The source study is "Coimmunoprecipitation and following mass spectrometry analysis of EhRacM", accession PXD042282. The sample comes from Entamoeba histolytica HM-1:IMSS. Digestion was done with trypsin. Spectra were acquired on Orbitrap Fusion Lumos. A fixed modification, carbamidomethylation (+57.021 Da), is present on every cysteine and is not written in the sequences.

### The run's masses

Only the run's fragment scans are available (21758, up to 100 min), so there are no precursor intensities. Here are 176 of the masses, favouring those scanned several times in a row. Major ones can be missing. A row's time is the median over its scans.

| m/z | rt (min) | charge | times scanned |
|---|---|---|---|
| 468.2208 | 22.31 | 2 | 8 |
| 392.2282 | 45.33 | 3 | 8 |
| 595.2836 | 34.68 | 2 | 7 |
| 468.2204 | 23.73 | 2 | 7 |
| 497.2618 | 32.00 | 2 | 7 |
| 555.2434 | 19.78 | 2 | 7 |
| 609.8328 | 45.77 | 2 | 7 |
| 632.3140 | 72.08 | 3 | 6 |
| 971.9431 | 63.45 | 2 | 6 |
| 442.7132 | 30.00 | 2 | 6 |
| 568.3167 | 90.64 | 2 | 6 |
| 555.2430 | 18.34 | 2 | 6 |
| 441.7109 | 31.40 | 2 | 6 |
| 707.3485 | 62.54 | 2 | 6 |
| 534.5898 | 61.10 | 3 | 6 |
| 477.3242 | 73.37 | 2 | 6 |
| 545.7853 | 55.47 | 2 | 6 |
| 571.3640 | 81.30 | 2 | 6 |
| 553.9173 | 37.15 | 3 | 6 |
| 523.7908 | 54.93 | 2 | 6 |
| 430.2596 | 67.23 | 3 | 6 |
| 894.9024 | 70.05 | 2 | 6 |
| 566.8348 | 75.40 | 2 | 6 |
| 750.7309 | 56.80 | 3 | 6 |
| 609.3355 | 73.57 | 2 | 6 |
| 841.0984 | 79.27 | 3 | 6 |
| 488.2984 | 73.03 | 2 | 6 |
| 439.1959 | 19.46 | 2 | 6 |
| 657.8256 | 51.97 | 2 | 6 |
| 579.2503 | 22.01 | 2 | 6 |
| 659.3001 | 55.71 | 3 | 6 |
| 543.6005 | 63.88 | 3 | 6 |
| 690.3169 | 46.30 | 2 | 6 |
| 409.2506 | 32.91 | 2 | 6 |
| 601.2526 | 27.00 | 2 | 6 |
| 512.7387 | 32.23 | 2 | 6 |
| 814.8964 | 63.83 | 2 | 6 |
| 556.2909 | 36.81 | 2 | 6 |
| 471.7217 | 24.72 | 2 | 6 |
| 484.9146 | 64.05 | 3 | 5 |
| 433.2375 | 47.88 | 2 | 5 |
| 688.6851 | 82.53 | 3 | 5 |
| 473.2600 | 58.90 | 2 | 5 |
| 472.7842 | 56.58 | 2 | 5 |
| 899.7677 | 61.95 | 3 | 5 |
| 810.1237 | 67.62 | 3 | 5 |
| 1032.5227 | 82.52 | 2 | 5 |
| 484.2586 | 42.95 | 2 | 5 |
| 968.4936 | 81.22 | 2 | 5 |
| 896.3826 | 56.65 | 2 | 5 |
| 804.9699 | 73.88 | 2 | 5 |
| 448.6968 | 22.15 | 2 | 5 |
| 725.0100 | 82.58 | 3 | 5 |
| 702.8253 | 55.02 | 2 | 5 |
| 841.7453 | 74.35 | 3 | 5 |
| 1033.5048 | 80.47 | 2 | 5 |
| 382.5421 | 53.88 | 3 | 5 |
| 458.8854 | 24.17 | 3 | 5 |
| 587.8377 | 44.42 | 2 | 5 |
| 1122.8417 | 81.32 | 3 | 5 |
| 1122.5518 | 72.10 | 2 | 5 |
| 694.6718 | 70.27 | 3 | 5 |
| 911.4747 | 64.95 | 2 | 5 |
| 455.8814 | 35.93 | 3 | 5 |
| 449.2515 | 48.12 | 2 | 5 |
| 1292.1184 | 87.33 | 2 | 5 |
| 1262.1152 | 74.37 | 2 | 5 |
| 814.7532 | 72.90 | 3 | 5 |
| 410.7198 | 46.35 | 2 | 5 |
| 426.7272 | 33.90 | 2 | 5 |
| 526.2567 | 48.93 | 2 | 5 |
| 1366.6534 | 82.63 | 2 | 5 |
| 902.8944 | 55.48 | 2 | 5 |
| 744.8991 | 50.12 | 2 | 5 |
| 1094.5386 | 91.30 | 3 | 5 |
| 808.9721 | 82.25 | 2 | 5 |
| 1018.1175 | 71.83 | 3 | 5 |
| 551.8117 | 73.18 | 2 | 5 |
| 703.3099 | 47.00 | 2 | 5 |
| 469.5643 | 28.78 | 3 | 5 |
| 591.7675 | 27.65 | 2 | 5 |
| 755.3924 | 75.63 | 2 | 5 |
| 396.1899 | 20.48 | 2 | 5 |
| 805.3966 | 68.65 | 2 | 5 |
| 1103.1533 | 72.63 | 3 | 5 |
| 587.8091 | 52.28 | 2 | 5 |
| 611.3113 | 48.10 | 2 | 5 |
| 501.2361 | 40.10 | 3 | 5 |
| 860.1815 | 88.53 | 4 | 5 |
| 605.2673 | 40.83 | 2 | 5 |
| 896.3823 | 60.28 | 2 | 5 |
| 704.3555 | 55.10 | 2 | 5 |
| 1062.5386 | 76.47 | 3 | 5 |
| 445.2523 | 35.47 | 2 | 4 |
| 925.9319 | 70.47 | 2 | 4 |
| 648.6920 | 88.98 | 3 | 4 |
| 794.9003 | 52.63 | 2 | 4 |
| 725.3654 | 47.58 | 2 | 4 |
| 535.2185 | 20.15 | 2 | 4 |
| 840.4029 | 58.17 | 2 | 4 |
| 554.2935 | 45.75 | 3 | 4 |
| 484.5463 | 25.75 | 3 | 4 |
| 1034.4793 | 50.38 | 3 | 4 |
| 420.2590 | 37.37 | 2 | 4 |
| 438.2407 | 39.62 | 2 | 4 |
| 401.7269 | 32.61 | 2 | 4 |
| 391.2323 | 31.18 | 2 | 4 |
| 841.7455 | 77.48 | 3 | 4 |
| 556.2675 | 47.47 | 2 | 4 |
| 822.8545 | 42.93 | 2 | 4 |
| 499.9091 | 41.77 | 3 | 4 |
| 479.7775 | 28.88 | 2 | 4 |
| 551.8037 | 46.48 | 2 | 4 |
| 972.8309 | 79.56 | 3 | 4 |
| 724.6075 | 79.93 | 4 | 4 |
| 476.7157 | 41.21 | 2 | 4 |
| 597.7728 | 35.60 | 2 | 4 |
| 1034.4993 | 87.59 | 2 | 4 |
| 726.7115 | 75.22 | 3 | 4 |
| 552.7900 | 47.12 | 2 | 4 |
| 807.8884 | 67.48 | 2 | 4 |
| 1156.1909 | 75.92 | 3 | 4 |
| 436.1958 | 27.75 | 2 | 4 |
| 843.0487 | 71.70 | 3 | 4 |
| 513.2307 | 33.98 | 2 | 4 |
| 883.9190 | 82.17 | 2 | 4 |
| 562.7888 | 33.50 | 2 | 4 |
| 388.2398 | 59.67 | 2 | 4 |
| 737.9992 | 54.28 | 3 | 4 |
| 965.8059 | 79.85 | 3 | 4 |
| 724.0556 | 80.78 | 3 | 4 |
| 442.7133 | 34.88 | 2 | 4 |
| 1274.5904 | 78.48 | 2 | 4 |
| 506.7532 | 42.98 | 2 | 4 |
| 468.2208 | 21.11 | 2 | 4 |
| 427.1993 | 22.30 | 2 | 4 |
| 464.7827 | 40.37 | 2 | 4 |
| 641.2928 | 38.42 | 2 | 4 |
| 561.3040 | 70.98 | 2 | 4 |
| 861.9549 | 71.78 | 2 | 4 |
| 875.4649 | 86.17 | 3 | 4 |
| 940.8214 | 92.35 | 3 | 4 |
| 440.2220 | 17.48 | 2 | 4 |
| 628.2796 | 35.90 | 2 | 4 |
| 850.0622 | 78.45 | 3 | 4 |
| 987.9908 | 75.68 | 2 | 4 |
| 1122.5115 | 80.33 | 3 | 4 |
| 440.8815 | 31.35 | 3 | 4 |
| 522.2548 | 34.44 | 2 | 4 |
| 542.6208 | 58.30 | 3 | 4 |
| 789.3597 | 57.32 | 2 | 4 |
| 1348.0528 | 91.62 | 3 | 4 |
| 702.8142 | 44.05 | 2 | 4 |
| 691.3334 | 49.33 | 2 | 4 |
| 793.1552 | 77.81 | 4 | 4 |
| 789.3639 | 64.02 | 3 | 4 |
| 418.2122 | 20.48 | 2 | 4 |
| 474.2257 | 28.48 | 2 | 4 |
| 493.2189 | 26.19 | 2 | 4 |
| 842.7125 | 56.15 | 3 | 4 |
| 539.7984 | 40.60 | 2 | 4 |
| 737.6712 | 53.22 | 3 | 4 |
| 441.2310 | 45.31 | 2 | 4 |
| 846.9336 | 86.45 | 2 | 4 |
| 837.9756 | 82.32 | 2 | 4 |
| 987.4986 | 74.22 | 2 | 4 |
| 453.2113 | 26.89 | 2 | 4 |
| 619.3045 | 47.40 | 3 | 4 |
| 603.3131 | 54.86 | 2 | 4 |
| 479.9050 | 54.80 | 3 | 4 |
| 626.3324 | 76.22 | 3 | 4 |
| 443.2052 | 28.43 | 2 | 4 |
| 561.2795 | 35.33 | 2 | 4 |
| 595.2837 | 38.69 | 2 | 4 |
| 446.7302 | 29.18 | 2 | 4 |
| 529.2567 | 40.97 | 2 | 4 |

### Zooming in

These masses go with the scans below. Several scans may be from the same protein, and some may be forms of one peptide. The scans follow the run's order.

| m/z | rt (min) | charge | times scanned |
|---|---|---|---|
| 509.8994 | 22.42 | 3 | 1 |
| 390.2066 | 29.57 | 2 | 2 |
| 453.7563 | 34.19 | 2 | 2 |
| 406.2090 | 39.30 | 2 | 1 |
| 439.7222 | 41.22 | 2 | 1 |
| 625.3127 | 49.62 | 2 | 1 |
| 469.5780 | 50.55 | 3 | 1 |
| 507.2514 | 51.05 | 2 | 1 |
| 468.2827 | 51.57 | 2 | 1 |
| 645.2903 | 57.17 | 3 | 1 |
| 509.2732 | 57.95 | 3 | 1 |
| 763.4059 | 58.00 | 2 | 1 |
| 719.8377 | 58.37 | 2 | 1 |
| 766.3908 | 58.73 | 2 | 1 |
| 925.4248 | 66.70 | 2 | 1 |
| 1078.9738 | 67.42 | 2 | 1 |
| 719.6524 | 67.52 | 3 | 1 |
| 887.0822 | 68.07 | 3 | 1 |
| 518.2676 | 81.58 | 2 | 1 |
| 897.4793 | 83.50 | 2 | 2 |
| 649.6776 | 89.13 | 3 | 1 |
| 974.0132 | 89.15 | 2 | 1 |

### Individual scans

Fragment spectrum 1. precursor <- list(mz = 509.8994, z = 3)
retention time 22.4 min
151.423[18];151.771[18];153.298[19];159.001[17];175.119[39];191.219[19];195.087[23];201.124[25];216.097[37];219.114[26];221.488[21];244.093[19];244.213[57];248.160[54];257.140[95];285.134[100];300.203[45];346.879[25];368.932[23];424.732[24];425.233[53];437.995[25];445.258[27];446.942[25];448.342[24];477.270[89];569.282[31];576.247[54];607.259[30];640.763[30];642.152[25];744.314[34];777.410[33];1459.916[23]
Shortlist:
1. HFAVNNTHDDETK (confidence 99%)
Source protein: Rho guanine nucleotide exchange factor, putative (EHI_081280, C4M5B3)
Peak labels: 248.160 is y2, 607.259 is y5, 744.314 is y6, 285.134 is b2, 569.282 is b5, 576.247 is b10^2, 640.763 is b11^2, 257.140 is a2

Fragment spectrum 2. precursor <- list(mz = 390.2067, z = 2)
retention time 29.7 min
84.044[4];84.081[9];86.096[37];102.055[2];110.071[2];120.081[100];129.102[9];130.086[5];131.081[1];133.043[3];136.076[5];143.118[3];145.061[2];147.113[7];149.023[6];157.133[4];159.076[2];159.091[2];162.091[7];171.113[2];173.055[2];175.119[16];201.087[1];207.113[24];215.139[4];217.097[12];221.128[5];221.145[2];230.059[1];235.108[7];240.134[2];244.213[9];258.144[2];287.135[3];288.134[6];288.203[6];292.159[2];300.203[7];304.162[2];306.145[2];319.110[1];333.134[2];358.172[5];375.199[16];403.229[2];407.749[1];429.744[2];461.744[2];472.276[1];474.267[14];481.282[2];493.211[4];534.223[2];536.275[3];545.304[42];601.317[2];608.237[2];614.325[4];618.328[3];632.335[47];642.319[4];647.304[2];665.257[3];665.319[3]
Shortlist:
1. FSAVAER (confidence 99%)
Source protein: Beta-hexosaminidase subunit beta (HEXB, Q86M34)
Peak labels: 175.119 is y1, 304.162 is y2, 375.199 is y3, 474.267 is y4, 545.304 is y5, 632.335 is y6, 235.108 is b2, 306.145 is b3, 287.135 is y2-NH3, 358.172 is y3-NH3, 614.325 is y6-H2O, 217.097 is b2-H2O, 288.134 is b3-H2O, 207.113 is a2, 131.081 is int. SA-CO, 143.118 is int. AV-CO, 159.076 is int. SA, 171.113 is int. AV, 201.087 is int. AE, 240.134 is int. SAV-H2O, 258.144 is int. SAV, 84.044 is E-H2O immonium, 102.055 is E immonium, 120.081 is F immonium

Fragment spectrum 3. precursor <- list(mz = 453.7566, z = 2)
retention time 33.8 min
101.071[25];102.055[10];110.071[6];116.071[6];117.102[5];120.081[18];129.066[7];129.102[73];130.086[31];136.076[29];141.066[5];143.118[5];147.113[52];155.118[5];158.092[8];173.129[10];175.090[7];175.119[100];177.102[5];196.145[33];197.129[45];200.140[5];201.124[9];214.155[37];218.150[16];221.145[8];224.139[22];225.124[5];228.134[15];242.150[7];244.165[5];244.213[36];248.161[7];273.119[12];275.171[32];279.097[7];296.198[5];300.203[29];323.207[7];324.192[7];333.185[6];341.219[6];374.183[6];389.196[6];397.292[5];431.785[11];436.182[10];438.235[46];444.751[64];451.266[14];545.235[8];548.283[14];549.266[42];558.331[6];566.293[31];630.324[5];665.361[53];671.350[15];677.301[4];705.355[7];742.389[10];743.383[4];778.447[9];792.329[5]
Shortlist:
1. QLVQYGAK (confidence 99%)
Source protein: Beta-hexosaminidase subunit beta (HEXB, Q86M34)
Peak labels: 147.113 is y1, 218.150 is y2, 275.171 is y3, 438.235 is y4, 566.293 is y5, 665.361 is y6, 333.185 is y6^2, 778.447 is y7, 242.150 is b2, 341.219 is b3, 129.102 is y1-H2O, 130.086 is y1-NH3, 200.140 is y2-H2O, 201.124 is y2-NH3, 549.266 is y5-NH3, 224.139 is b2-H2O, 225.124 is b2-NH3, 323.207 is b3-H2O, 324.192 is b3-NH3, 451.266 is b4-H2O, 671.350 is b6-H2O, 742.389 is b7-H2O, 101.071 is a1, 214.155 is a2, 444.751 is prec-H2O^2, 129.066 is int. GA, 228.134 is int. VQ, 136.076 is Y immonium

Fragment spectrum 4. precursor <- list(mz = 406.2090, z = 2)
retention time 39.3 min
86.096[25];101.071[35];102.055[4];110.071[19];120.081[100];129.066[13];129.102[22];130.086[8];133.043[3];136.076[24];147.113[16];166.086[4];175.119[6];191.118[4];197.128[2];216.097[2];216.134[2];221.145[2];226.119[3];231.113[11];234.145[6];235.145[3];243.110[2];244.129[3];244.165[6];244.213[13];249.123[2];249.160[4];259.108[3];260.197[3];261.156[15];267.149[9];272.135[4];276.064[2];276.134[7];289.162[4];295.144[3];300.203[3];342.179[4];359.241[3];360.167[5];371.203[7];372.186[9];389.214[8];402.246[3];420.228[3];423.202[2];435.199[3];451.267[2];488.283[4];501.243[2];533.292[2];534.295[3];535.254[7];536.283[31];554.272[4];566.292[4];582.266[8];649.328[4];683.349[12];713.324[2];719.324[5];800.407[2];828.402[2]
Shortlist:
1. GAFFQNK (confidence 99%)
Source protein: Beta-hexosaminidase subunit beta (HEXB, Q86M34)
Peak labels: 147.113 is y1, 261.156 is y2, 389.214 is y3, 536.283 is y4, 683.349 is y5, 342.179 is y5^2, 129.066 is b2, 276.134 is b3, 423.202 is b4, 129.102 is y1-H2O, 130.086 is y1-NH3, 244.129 is y2-NH3, 371.203 is y3-H2O, 372.186 is y3-NH3, 101.071 is a2, 243.110 is int. QN, 267.149 is int. FF-CO, 295.144 is int. FF, 120.081 is F immonium

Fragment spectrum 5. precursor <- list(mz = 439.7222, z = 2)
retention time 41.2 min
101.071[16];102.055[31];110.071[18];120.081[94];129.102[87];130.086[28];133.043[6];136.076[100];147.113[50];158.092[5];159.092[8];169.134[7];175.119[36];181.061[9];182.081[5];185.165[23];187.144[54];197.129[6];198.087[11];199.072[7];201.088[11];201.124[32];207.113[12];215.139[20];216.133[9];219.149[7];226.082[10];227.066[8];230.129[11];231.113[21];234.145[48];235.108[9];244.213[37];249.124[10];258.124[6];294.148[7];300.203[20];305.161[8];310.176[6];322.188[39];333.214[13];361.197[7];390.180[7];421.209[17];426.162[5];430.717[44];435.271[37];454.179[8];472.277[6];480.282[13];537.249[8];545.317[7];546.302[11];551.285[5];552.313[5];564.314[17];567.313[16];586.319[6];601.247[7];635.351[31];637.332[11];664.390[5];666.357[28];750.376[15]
Shortlist:
1. QDAEIFR (confidence 99%)
Source protein: Rho guanine nucleotide exchange factor, putative (EHI_081280, C4M5B3)
Peak labels: 175.119 is y1, 322.188 is y2, 435.271 is y3, 564.314 is y4, 635.351 is y5, 750.376 is y6, 158.092 is y1-NH3, 305.161 is y2-NH3, 546.302 is y4-H2O, 226.082 is b2-H2O, 227.066 is b2-NH3, 426.162 is b4-H2O, 101.071 is a1, 430.717 is prec-H2O^2, 102.055 is E immonium, 120.081 is F immonium
Probable co-eluting peptide: TIKENYSFVSK/3 at m/z 439.23, with 147.113 is y1, 215.139 is b2, 234.145 is y2, 333.214 is y3, 472.277 is b4, 480.282 is y4, 567.313 is y5, 586.319 is b5

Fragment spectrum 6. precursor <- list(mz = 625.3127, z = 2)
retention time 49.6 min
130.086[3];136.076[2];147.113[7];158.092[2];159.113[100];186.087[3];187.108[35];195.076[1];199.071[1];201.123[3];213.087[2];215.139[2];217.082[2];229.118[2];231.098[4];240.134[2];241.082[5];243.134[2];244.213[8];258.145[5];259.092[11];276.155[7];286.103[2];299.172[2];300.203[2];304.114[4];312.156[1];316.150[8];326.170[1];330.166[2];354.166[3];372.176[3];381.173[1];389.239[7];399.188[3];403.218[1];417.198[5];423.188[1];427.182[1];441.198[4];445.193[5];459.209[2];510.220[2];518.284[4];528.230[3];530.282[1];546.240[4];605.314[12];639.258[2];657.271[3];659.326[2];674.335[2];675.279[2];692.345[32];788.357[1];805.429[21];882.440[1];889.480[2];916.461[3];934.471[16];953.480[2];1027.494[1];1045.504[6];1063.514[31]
Shortlist:
1. SVEELSSEIEK (confidence 99%)
Source protein: ethanolamine kinase (EHI_152340, C4LSS1)
Peak labels: 147.113 is y1, 276.155 is y2, 389.239 is y3, 518.284 is y4, 605.314 is y5, 692.345 is y6, 805.429 is y7, 403.218 is y7^2, 934.471 is y8, 1063.514 is y9, 187.108 is b2, 316.150 is b3, 445.193 is b4, 130.086 is y1-NH3, 258.145 is y2-H2O, 674.335 is y6-H2O, 916.461 is y8-H2O, 1045.504 is y9-H2O, 427.182 is b4-H2O, 159.113 is a2, 417.198 is a4, 199.071 is int. SE-H2O, 201.123 is int. LS, 215.139 is int. EL-CO, 217.082 is int. SE, 229.118 is int. VE, 231.098 is int. EE-CO, 241.082 is int. EE-H2O, 243.134 is int. EL, 259.092 is int. EE, 286.103 is int. SSE-H2O, 304.114 is int. SSE, 312.156 is int. ELS-H2O, 330.166 is int. ELS, 354.166 is int. EEL-H2O, 372.176 is int. EEL, 459.209 is int. EELS

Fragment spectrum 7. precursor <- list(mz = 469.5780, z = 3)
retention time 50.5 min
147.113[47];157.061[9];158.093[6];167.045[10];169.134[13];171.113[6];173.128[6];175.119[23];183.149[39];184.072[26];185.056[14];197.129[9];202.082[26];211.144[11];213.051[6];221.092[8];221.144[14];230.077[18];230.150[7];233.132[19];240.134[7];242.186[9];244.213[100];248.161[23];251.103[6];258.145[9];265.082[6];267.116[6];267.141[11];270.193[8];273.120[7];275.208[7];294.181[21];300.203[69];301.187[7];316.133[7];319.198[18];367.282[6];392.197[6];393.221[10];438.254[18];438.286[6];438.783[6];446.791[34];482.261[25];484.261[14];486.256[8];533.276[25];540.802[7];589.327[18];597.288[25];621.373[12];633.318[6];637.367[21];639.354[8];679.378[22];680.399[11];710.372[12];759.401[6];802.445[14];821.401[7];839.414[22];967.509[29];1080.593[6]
Shortlist:
1. NDPIKELDYATK (confidence 99%)
Source protein: Beta-hexosaminidase subunit beta (HEXB, Q86M34)
Peak labels: 147.113 is y1, 248.161 is y2, 319.198 is y3, 482.261 is y4, 597.288 is y5, 710.372 is y6, 839.414 is y7, 967.509 is y8, 484.261 is y8^2, 1080.593 is y9, 540.802 is y9^2, 589.327 is y10^2, 393.221 is y10^3, 230.077 is b2, 230.150 is y2-H2O, 301.187 is y3-H2O, 821.401 is y7-H2O, 213.051 is b2-NH3, 202.082 is a2, 486.256 is int. KELD

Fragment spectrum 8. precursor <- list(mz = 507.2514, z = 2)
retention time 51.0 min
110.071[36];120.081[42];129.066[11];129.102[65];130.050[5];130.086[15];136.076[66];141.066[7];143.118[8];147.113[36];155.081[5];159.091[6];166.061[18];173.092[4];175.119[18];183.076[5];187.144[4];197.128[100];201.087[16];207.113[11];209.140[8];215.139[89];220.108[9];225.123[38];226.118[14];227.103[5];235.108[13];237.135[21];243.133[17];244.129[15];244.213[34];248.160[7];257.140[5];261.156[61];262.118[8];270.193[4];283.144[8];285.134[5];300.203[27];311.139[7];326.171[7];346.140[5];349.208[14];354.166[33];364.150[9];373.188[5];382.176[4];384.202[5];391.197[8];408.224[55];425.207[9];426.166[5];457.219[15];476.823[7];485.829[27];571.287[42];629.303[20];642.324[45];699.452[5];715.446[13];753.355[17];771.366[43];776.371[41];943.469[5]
Shortlist:
1. ELEAYFNK (confidence 99%)
Source protein: Beta-hexosaminidase subunit beta (HEXB, Q86M34)
Peak labels: 147.113 is y1, 261.156 is y2, 408.224 is y3, 571.287 is y4, 642.324 is y5, 771.366 is y6, 243.133 is b2, 129.102 is y1-H2O, 130.086 is y1-NH3, 244.129 is y2-NH3, 391.197 is y3-NH3, 225.123 is b2-H2O, 354.166 is b3-H2O, 425.207 is b4-H2O, 215.139 is a2, 173.092 is int. EA-CO, 183.076 is int. EA-H2O, 201.087 is int. EA, 207.113 is int. AY-CO, 235.108 is int. AY, 262.118 is int. FN, 283.144 is int. YF-CO, 311.139 is int. YF, 346.140 is int. EAY-H2O, 364.150 is int. EAY, 382.176 is int. AYF, 120.081 is F immonium, 136.076 is Y immonium

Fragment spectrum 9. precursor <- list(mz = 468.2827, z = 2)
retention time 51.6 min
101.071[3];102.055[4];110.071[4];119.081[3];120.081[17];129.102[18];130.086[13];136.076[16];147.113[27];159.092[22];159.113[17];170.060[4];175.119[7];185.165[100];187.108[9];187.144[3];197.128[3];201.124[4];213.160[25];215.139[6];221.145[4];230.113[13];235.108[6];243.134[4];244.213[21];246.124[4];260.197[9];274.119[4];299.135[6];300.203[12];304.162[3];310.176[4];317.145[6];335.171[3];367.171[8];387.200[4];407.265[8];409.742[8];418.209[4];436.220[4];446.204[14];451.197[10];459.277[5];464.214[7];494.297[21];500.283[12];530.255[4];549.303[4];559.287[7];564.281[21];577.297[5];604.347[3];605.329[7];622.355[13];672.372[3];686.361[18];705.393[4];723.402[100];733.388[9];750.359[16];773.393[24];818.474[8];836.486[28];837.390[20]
Shortlist:
1. VLTQSFIK (confidence 99%)
Source protein: Beta-hexosaminidase subunit beta (HEXB, Q86M34)
Peak labels: 147.113 is y1, 260.197 is y2, 407.265 is y3, 494.297 is y4, 622.355 is y5, 723.402 is y6, 836.486 is y7, 213.160 is b2, 129.102 is y1-H2O, 130.086 is y1-NH3, 604.347 is y5-H2O, 605.329 is y5-NH3, 705.393 is y6-H2O, 818.474 is y7-H2O, 409.742 is y7-H2O^2, 185.165 is a2, 459.277 is prec-H2O^2, 187.144 is int. LT-CO, 197.128 is int. LT-H2O, 215.139 is int. LT, 230.113 is int. TQ, 235.108 is int. SF, 299.135 is int. TQS-H2O, 317.145 is int. TQS, 464.214 is int. TQSF, 101.071 is Q immonium, 120.081 is F immonium
Probable co-eluting peptide: VSWLM[Oxidation]ER/2 at m/z 468.73, with 175.119 is y1, 187.108 is b2, 304.162 is y2, 451.197 is y3, 564.281 is y4, 750.359 is y5, 837.390 is y6

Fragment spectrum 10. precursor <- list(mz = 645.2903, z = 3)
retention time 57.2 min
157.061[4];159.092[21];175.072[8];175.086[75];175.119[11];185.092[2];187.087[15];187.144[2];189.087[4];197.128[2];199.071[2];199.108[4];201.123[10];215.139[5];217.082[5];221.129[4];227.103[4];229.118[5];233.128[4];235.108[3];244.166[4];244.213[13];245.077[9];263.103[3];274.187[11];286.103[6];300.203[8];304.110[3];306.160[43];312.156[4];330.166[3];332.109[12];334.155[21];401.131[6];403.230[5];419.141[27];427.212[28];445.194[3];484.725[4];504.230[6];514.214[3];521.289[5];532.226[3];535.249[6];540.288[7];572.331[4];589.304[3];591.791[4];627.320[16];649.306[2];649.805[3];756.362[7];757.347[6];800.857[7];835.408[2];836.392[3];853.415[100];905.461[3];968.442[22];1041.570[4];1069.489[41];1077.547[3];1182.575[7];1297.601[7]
Shortlist:
1. FWSSEDITDPESHEVR (confidence 99%)
Source protein: Beta-hexosaminidase subunit beta (HEXB, Q86M34)
Peak labels: 175.119 is y1, 274.187 is y2, 403.230 is y3, 540.288 is y4, 627.320 is y5, 756.362 is y6, 853.415 is y7, 427.212 is y7^2, 968.442 is y8, 484.725 is y8^2, 1069.489 is y9, 535.249 is y9^2, 1182.575 is y10, 591.791 is y10^2, 1297.601 is y11, 649.306 is y11^2, 757.347 is y13^2, 800.857 is y14^2, 334.155 is b2, 835.408 is y7-H2O, 836.392 is y7-NH3, 306.160 is a2, 157.061 is int. SS-H2O, 175.072 is int. SS, 187.144 is int. IT-CO, 189.087 is int. SE-CO, 197.128 is int. IT-H2O, 199.071 is int. SE-H2O, 199.108 is int. PE-CO, 201.123 is int. DI-CO, 215.139 is int. IT, 217.082 is int. SE, 227.103 is int. PE, 229.118 is int. DI, 245.077 is int. ED, 312.156 is int. DIT-H2O, 330.166 is int. DIT, 332.109 is int. SED, 419.141 is int. SSED, 445.194 is int. SEDI, 159.092 is W immonium, 649.805 is y11^2 iso1

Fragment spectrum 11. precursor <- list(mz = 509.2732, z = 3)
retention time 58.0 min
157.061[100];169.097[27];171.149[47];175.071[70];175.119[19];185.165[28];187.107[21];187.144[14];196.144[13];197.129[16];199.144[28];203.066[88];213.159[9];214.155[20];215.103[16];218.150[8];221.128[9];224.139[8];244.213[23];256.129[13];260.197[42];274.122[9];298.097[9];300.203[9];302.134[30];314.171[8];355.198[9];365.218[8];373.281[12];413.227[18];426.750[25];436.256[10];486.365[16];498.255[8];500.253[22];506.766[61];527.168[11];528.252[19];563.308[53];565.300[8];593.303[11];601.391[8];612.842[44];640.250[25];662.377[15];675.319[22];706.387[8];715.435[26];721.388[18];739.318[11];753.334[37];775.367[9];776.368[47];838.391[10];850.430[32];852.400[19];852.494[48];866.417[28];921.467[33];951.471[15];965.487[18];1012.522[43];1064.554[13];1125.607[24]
Shortlist:
1. SDVVLCHNDLLLK (confidence 99%)
Source protein: ethanolamine kinase (EHI_152340, C4LSS1)
Peak labels: 260.197 is y2, 373.281 is y3, 187.144 is y3^2, 486.365 is y4, 601.391 is y5, 715.435 is y6, 852.494 is y7, 426.750 is y7^2, 1012.522 is y8, 506.766 is y8^2, 1125.607 is y9, 563.308 is y9^2, 612.842 is y10^2, 662.377 is y11^2, 203.066 is b2, 302.134 is b3, 498.255 is y8-NH3^2, 175.071 is a2, 171.149 is int. VV-CO, 185.165 is int. VL-CO, 187.107 is int. DV-CO, 199.144 is int. VV, 213.159 is int. VL, 215.103 is int. DV, 274.122 is int. LC, 298.097 is int. CH, 314.171 is int. DVV, 527.168 is int. CHND

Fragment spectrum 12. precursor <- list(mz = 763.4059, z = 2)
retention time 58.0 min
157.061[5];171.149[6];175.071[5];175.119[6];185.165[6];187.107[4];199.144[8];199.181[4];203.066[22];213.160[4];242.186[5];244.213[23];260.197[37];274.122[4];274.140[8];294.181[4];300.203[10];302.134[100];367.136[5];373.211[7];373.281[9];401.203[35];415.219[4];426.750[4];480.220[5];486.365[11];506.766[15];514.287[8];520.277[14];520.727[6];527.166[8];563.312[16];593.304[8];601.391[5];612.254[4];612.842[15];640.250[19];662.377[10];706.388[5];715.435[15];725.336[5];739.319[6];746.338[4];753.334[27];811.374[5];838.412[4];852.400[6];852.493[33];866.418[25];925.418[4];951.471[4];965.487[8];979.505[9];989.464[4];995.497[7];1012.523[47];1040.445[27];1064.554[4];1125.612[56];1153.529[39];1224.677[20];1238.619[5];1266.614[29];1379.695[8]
The same neutral mass as scan 11, at another charge and at about the same time. Shared peaks include scan 11's y7, y7^2, y8, y8^2, y9, y9^2, y10^2 and y11^2.
Shortlist:
1. SDVVLCHNDLLLK (confidence 99%)
Source protein: ethanolamine kinase (EHI_152340, C4LSS1)
Peak labels: 260.197 is y2, 373.281 is y3, 486.365 is y4, 601.391 is y5, 715.435 is y6, 852.493 is y7, 426.750 is y7^2, 1012.523 is y8, 506.766 is y8^2, 1125.612 is y9, 563.312 is y9^2, 1224.677 is y10, 612.842 is y10^2, 662.377 is y11^2, 203.066 is b2, 302.134 is b3, 401.203 is b4, 514.287 is b5, 811.374 is b7, 925.418 is b8, 1040.445 is b9, 520.727 is b9^2, 1153.529 is b10, 1266.614 is b11, 1379.695 is b12, 242.186 is y2-H2O, 995.497 is y8-NH3, 175.071 is a2, 274.140 is a3, 373.211 is a4, 1238.619 is a11, 171.149 is int. VV-CO, 185.165 is int. VL-CO, 199.144 is int. VV, 213.160 is int. VL, 274.122 is int. LC, 367.136 is int. HND, 480.220 is int. HNDL, 527.166 is int. CHND

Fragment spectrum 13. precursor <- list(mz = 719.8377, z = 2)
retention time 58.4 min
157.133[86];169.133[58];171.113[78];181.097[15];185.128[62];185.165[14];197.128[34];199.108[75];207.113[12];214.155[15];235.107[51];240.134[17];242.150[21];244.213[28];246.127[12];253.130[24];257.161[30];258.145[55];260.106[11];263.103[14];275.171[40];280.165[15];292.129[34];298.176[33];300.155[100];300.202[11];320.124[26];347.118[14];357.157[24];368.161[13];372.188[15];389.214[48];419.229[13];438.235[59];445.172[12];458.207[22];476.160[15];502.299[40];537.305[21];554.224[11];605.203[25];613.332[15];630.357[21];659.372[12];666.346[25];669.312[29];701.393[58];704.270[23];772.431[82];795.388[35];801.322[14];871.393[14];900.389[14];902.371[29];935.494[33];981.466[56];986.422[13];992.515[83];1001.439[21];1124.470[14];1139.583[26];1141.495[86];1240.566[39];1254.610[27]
Shortlist:
1. TPVCWEEVYQK (confidence 99%)
Source protein: Beta-hexosaminidase subunit beta (HEXB, Q86M34)
Peak labels: 275.171 is y2, 438.235 is y3, 537.305 is y4, 666.346 is y5, 795.388 is y6, 981.466 is y7, 1141.495 is y8, 1240.566 is y9, 669.312 is y10^2, 199.108 is b2, 298.176 is b3, 458.207 is b4, 902.371 is b7, 1001.439 is b8, 257.161 is y2-H2O, 258.145 is y2-NH3, 1124.470 is y8-NH3, 181.097 is b2-H2O, 280.165 is b3-H2O, 171.113 is a2, 357.157 is int. PVC, 445.172 is int. WEE, 476.160 is int. CWE, 605.203 is int. CWEE, 801.322 is int. PVCWEE
Probable co-eluting peptide: LADFGYAAQLNQK/2 at m/z 719.87, with 185.128 is b2, 300.155 is b3, 389.214 is y3, 502.299 is y4, 630.357 is y5, 701.393 is y6, 772.431 is y7, 935.494 is y8, 992.515 is y9, 1139.583 is y10, 1254.610 is y11

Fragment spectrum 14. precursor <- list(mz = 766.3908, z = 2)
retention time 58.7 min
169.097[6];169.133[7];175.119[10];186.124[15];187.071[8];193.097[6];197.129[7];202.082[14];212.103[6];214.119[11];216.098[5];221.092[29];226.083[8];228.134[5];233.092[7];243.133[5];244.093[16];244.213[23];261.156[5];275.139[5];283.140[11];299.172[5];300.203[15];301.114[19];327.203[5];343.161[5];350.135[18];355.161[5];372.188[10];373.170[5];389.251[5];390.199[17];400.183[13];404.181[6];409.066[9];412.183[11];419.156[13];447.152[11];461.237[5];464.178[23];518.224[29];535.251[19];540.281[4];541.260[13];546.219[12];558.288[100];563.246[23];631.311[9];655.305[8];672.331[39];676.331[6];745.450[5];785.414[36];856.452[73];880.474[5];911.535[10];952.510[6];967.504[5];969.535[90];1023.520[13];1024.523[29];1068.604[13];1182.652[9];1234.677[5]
Shortlist:
1. YGENVLALNPANEK (confidence 99%)
Source protein: Beta-hexosaminidase subunit beta (HEXB, Q86M34)
Peak labels: 390.199 is y3, 461.237 is y4, 558.288 is y5, 672.331 is y6, 785.414 is y7, 856.452 is y8, 969.535 is y9, 1068.604 is y10, 1182.652 is y11, 221.092 is b2, 350.135 is b3, 464.178 is b4, 563.246 is b5, 676.331 is b6, 372.188 is y3-H2O, 373.170 is y3-NH3, 540.281 is y5-H2O, 541.260 is y5-NH3, 655.305 is y6-NH3, 952.510 is y9-NH3, 447.152 is b4-NH3, 546.219 is b5-NH3, 193.097 is a2, 535.251 is a5, 169.097 is int. PA, 186.124 is int. NV-CO, 187.071 is int. GE, 212.103 is int. NP, 214.119 is int. NV, 216.098 is int. EN-CO, 226.083 is int. EN-H2O, 228.134 is int. LN, 244.093 is int. EN, 283.140 is int. NPA, 299.172 is int. ALN, 301.114 is int. GEN, 327.203 is int. NVL, 343.161 is int. ENV, 400.183 is int. GENV, 412.183 is int. PANE

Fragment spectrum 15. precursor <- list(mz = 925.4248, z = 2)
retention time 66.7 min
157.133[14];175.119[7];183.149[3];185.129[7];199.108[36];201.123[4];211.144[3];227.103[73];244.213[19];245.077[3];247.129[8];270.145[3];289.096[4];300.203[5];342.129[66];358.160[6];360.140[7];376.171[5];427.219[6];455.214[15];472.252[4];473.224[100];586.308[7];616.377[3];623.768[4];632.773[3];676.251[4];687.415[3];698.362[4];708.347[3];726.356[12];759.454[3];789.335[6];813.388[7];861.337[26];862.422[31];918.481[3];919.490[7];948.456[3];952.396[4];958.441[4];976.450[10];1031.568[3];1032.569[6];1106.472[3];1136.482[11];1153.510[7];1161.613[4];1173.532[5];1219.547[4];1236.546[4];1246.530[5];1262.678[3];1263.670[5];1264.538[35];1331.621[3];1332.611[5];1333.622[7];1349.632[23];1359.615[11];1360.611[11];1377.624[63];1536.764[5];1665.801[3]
Shortlist:
1. GTGPLYHSYCQLPEDI (confidence 99%)
Source protein: Beta-hexosaminidase subunit beta (HEXB, Q86M34)
Peak labels: 247.129 is y2, 376.171 is y3, 473.224 is y4, 586.308 is y5, 726.356 is b7, 813.388 is b8, 976.450 is b9, 1136.482 is b10, 1264.538 is b11, 632.773 is b11^2, 1377.624 is b12, 358.160 is y3-H2O, 455.214 is y4-H2O, 1106.472 is y9-H2O, 708.347 is b7-H2O, 958.441 is b9-H2O, 1246.530 is b11-H2O, 623.768 is b11-H2O^2, 1359.615 is b12-H2O, 698.362 is a7, 948.456 is a9, 1236.546 is a11, 1349.632 is a12, 183.149 is int. PL-CO, 199.108 is int. PE-CO, 211.144 is int. PL, 227.103 is int. PE, 245.077 is int. ED, 289.096 is int. CQ, 342.129 is int. PED, 1360.611 is b12-H2O iso1
Probable co-eluting peptide: AIEGESTELCAASLLQR/2 at m/z 924.46, with 175.119 is y1, 185.129 is b2, 616.377 is y5, 687.415 is y6, 918.481 is y8, 1031.568 is y9

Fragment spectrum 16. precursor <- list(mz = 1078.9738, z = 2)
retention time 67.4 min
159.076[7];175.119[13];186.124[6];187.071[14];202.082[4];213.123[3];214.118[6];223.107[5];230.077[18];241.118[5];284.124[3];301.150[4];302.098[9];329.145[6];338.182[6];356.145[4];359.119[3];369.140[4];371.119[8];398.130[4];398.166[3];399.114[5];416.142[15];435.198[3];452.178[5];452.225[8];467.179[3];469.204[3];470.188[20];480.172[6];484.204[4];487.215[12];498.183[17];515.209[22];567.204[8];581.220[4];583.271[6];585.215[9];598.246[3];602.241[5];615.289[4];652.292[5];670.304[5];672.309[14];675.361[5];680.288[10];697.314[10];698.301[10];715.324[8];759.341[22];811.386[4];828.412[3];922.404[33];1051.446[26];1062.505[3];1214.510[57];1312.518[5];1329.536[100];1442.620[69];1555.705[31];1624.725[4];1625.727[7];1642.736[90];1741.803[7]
Shortlist:
1. GEDNVSLIDYEYSGYNYR (confidence 99%)
Source protein: ethanolamine kinase (EHI_152340, C4LSS1)
Peak labels: 175.119 is y1, 338.182 is y2, 452.225 is y3, 615.289 is y4, 672.309 is y5, 759.341 is y6, 922.404 is y7, 1051.446 is y8, 1214.510 is y9, 1329.536 is y10, 1442.620 is y11, 1555.705 is y12, 1642.736 is y13, 1741.803 is y14, 187.071 is b2, 302.098 is b3, 416.142 is b4, 515.209 is b5, 602.241 is b6, 715.324 is b7, 828.412 is b8, 435.198 is y3-NH3, 1312.518 is y10-NH3, 1624.725 is y13-H2O, 398.130 is b4-H2O, 399.114 is b4-NH3, 498.183 is b5-NH3, 585.215 is b6-NH3, 697.314 is b7-H2O, 698.301 is b7-NH3, 811.386 is b8-NH3, 159.076 is a2, 487.215 is a5, 186.124 is int. NV-CO, 202.082 is int. DN-CO, 214.118 is int. NV, 230.077 is int. DN, 301.150 is int. NVS, 329.145 is int. DNV, 359.119 is int. EDN, 1625.727 is y13-H2O iso1

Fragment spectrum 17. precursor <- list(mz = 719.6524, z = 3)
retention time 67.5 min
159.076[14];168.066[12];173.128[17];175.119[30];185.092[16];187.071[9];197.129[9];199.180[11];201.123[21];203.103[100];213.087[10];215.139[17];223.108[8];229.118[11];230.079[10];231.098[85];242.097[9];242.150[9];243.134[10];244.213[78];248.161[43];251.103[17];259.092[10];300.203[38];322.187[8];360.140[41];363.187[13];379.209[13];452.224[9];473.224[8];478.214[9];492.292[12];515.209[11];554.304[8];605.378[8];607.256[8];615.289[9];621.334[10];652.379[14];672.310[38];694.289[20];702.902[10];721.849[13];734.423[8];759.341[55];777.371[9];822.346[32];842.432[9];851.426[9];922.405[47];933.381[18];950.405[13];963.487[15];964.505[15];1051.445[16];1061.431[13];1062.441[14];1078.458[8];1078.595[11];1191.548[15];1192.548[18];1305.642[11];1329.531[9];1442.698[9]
Same neutral mass as scan 16, at another charge and at about the same time. The peaks in common include scan 16's y1, y3, y4, y5, y6, y7, y8 and y10.
Shortlist:
1. GEDNVSLIDYEYSGYNYR (confidence 99%)
Source protein: ethanolamine kinase (EHI_152340, C4LSS1)
Peak labels: 175.119 is y1, 452.224 is y3, 615.289 is y4, 672.310 is y5, 759.341 is y6, 922.405 is y7, 1051.445 is y8, 1329.531 is y10, 187.071 is b2, 515.209 is b5, 159.076 is a2

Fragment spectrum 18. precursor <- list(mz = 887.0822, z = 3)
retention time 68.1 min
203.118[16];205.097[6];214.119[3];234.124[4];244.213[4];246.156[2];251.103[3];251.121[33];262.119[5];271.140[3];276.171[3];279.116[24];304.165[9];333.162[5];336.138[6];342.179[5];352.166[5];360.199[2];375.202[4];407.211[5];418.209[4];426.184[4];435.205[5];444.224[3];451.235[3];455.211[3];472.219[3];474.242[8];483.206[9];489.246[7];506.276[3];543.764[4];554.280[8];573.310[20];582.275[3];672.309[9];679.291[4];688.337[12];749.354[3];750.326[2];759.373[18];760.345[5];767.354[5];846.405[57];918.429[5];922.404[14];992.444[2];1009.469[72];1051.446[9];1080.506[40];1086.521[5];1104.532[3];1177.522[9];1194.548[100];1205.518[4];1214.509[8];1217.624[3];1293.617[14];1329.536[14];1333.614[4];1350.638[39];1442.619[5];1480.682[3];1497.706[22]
Relative to scan 17, the neutral mass is about 502.29 Da heavier. Recurring here: that scan's y5, y7, y8 and y10.
Shortlist:
1. NFIKGEDNVSLIDYEYSGYNYR (confidence 90%)
Source protein: ethanolamine kinase (EHI_152340, C4LSS1)
Peak labels: 672.309 is y5, 922.404 is y7, 1051.446 is y8, 1214.509 is y9, 1329.536 is y10, 1442.619 is y11, 262.119 is b2, 375.202 is b3, 918.429 is b8, 1104.532 is b10, 1217.624 is b11, 1086.521 is b10-H2O, 543.764 is b10-H2O^2, 234.124 is a2

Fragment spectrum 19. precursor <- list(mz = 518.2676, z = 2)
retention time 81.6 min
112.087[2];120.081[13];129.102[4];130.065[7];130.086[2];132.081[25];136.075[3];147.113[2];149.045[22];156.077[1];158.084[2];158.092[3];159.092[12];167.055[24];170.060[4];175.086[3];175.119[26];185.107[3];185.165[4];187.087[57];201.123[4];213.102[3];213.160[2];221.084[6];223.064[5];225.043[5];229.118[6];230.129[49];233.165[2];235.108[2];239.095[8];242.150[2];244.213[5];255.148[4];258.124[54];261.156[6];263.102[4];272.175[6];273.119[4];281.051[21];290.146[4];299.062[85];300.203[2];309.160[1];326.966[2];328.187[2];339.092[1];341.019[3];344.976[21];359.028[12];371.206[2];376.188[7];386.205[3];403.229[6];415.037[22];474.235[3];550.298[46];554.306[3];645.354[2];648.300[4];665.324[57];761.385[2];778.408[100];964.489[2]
Shortlist:
1. AWLDFLDR (confidence 99%)
Source protein: Rho guanine nucleotide exchange factor, putative (EHI_081280, C4M5B3)
Peak labels: 175.119 is y1, 290.146 is y2, 403.229 is y3, 550.298 is y4, 665.324 is y5, 778.408 is y6, 964.489 is y7, 258.124 is b2, 371.206 is b3, 158.092 is y1-NH3, 273.119 is y2-NH3, 386.205 is y3-NH3, 648.300 is y5-NH3, 761.385 is y6-NH3, 474.235 is y7-NH3^2, 230.129 is a2, 201.123 is int. LD-CO, 229.118 is int. LD, 235.108 is int. DF-CO, 263.102 is int. DF, 376.188 is int. LDF, 112.087 is R-NH3 immonium, 120.081 is F immonium, 159.092 is W immonium

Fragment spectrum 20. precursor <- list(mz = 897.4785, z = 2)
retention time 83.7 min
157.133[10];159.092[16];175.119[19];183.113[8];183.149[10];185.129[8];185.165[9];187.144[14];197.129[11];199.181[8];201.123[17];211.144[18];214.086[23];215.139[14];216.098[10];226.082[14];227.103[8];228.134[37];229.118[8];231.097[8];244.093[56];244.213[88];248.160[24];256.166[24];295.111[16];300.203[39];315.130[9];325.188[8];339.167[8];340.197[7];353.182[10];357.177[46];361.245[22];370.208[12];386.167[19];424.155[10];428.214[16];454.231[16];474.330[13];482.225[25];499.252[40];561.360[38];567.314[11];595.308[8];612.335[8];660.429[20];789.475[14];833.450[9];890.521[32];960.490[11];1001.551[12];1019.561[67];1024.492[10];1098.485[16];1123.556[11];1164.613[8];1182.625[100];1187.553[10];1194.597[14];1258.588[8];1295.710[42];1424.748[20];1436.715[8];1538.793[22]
Shortlist:
1. AAINELYETEVSLLTK (confidence 99%)
Source protein: Rho guanine nucleotide exchange factor, putative (EHI_081280, C4M5B3)
Peak labels: 248.160 is y2, 361.245 is y3, 474.330 is y4, 561.360 is y5, 660.429 is y6, 789.475 is y7, 890.521 is y8, 1019.561 is y9, 1182.625 is y10, 1295.710 is y11, 1424.748 is y12, 1538.793 is y13, 256.166 is b3, 370.208 is b4, 499.252 is b5, 612.335 is b6, 1001.551 is y9-H2O, 1164.613 is y10-H2O, 353.182 is b4-NH3, 482.225 is b5-NH3, 595.308 is b6-NH3, 157.133 is int. AI-CO, 183.113 is int. SL-H2O, 185.129 is int. AI, 187.144 is int. LT-CO, 197.129 is int. LT-H2O, 201.123 is int. SL, 215.139 is int. LT, 216.098 is int. NE-CO, 226.082 is int. NE-H2O, 228.134 is int. IN, 229.118 is int. EV, 231.097 is int. ET, 244.093 is int. NE, 339.167 is int. INE-H2O, 357.177 is int. INE, 428.214 is int. AINE

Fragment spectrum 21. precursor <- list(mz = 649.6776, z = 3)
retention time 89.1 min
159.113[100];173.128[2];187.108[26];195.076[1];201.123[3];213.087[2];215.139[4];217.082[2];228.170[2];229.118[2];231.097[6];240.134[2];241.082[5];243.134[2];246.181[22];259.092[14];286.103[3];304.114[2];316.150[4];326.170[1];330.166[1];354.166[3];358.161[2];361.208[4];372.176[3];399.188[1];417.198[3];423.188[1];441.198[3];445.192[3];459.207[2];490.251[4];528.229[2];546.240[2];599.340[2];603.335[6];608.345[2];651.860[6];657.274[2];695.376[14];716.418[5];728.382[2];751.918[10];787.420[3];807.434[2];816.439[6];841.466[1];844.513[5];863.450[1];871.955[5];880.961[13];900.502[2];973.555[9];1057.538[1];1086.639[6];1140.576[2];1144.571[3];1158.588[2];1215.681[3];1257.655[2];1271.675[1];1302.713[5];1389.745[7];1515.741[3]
Compared with scan 6, the neutral mass is about 697.40 Da heavier. Shared peaks include scan 6's b2, b3 and b4. Moved by the same mass: that scan's y1 to 844.513 (y7 here), y2 to 973.555 (y8 here), y3 to 1086.639 (y9 here), y4 to 1215.681 (y10 here), y5 to 1302.713 (y11 here).
Shortlist:
1. SVEELSSEIEKIIEDVK (confidence 99%)
Source protein: ethanolamine kinase (EHI_152340, C4LSS1)
Peak labels: 246.181 is y2, 361.208 is y3, 490.251 is y4, 603.335 is y5, 716.418 is y6, 844.513 is y7, 973.555 is y8, 1086.639 is y9, 1215.681 is y10, 608.345 is y10^2, 1302.713 is y11, 651.860 is y11^2, 1389.745 is y12, 695.376 is y12^2, 751.918 is y13^2, 816.439 is y14^2, 880.961 is y15^2, 187.108 is b2, 316.150 is b3, 445.192 is b4, 228.170 is y2-H2O, 599.340 is y10-H2O^2, 807.434 is y14-H2O^2, 871.955 is y15-H2O^2, 159.113 is a2, 417.198 is a4, 173.128 is int. LS-CO, 201.123 is int. LS, 215.139 is int. EL-CO, 217.082 is int. SE, 229.118 is int. VE, 231.097 is int. EE-CO, 241.082 is int. EE-H2O, 243.134 is int. EL, 259.092 is int. EE, 286.103 is int. SSE-H2O, 304.114 is int. SSE, 330.166 is int. ELS, 354.166 is int. EEL-H2O, 358.161 is int. VEE, 372.176 is int. EEL, 459.207 is int. EELS

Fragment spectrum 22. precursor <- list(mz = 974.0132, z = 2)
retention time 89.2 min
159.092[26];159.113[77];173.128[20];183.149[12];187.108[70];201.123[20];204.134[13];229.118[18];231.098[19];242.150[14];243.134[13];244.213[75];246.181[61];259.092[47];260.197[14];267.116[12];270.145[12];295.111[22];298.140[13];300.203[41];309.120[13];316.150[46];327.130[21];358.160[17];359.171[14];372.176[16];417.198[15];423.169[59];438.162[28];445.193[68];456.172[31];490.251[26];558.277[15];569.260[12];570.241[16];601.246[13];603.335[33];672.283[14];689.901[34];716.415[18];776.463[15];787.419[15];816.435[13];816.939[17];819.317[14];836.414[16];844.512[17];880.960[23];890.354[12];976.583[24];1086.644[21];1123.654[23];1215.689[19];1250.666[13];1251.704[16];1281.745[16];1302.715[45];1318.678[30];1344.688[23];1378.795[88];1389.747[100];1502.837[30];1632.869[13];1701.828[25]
Same neutral mass as scan 21, at another charge and at about the same time. Recurring here: that scan's y6, y7, y9, y10, y11, y12, y14^2 and y15^2.
Shortlist:
1. SVEELSSEIEKIIEDVK (confidence 99%)
Source protein: ethanolamine kinase (EHI_152340, C4LSS1)
Peak labels: 246.181 is y2, 490.251 is y4, 603.335 is y5, 716.415 is y6, 844.512 is y7, 1086.644 is y9, 1215.689 is y10, 1302.715 is y11, 1389.747 is y12, 1502.837 is y13, 816.435 is y14^2, 880.960 is y15^2, 187.108 is b2, 316.150 is b3, 445.193 is b4, 558.277 is b5, 1344.688 is b12, 1701.828 is b15, 298.140 is b3-H2O, 159.113 is a2, 417.198 is a4, 173.128 is int. LS-CO, 201.123 is int. LS, 229.118 is int. VE, 231.098 is int. EE-CO, 243.134 is int. EL, 259.092 is int. EE, 358.160 is int. VEE, 372.176 is int. EEL, 816.939 is y14^2 iso1

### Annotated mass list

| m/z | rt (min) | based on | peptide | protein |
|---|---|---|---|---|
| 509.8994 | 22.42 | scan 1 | HFAVNNTHDDETK | Rho guanine nucleotide exchange factor, putative (C4M5B3) |
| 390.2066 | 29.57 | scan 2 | FSAVAER | HEXB |
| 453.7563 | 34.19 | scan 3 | QLVQYGAK | HEXB |
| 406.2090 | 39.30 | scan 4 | GAFFQNK | HEXB |
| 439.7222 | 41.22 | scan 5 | QDAEIFR | Rho guanine nucleotide exchange factor, putative (C4M5B3) |
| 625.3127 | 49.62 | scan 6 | SVEELSSEIEK | ethanolamine kinase (C4LSS1) |
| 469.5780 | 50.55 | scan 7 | NDPIKELDYATK | HEXB |
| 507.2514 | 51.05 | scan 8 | ELEAYFNK | HEXB |
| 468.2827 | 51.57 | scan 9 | VLTQSFIK | HEXB |
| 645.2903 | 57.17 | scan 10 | FWSSEDITDPESHEVR | HEXB |
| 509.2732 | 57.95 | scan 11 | SDVVLCHNDLLLK | ethanolamine kinase (C4LSS1) |
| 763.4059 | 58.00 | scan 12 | SDVVLCHNDLLLK | ethanolamine kinase (C4LSS1) |
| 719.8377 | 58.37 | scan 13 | TPVCWEEVYQK | HEXB |
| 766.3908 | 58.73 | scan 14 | YGENVLALNPANEK | HEXB |
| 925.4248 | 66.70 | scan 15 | GTGPLYHSYCQLPEDI | HEXB |
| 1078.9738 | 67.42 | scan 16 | GEDNVSLIDYEYSGYNYR | ethanolamine kinase (C4LSS1) |
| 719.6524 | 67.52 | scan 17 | GEDNVSLIDYEYSGYNYR | ethanolamine kinase (C4LSS1) |
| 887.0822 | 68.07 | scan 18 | NFIKGEDNVSLIDYEYSGYNYR | ethanolamine kinase (C4LSS1) |
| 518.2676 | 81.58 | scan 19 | AWLDFLDR | Rho guanine nucleotide exchange factor, putative (C4M5B3) |
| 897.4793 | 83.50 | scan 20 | AAINELYETEVSLLTK | Rho guanine nucleotide exchange factor, putative (C4M5B3) |
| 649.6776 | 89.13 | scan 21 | SVEELSSEIEKIIEDVK | ethanolamine kinase (C4LSS1) |
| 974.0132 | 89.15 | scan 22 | SVEELSSEIEKIIEDVK | ethanolamine kinase (C4LSS1) |

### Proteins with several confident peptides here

- Scans 1, 5, 19 and 20: 4 peptides of Rho guanine nucleotide exchange factor, putative (EHI_081280, C4M5B3). These scans cover residues 116-128, 156-162, 431-446 and 733-740 of its 744 residues.
- Scans 2, 3, 4, 7, 8, 9, 10, 13, 14 and 15: 10 peptides of Beta-hexosaminidase subunit beta (HEXB, Q86M34). These scans cover residues 245-267, 307-320, 376-383, 395-405, 473-484, 512-534 and 550-565 of its 565 residues.
- Scans 6, 11, 12, 16, 17, 18, 21 and 22: 5 peptides of ethanolamine kinase (EHI_152340, C4LSS1). These scans cover residues 237-271 and 313-329 of its 383 residues.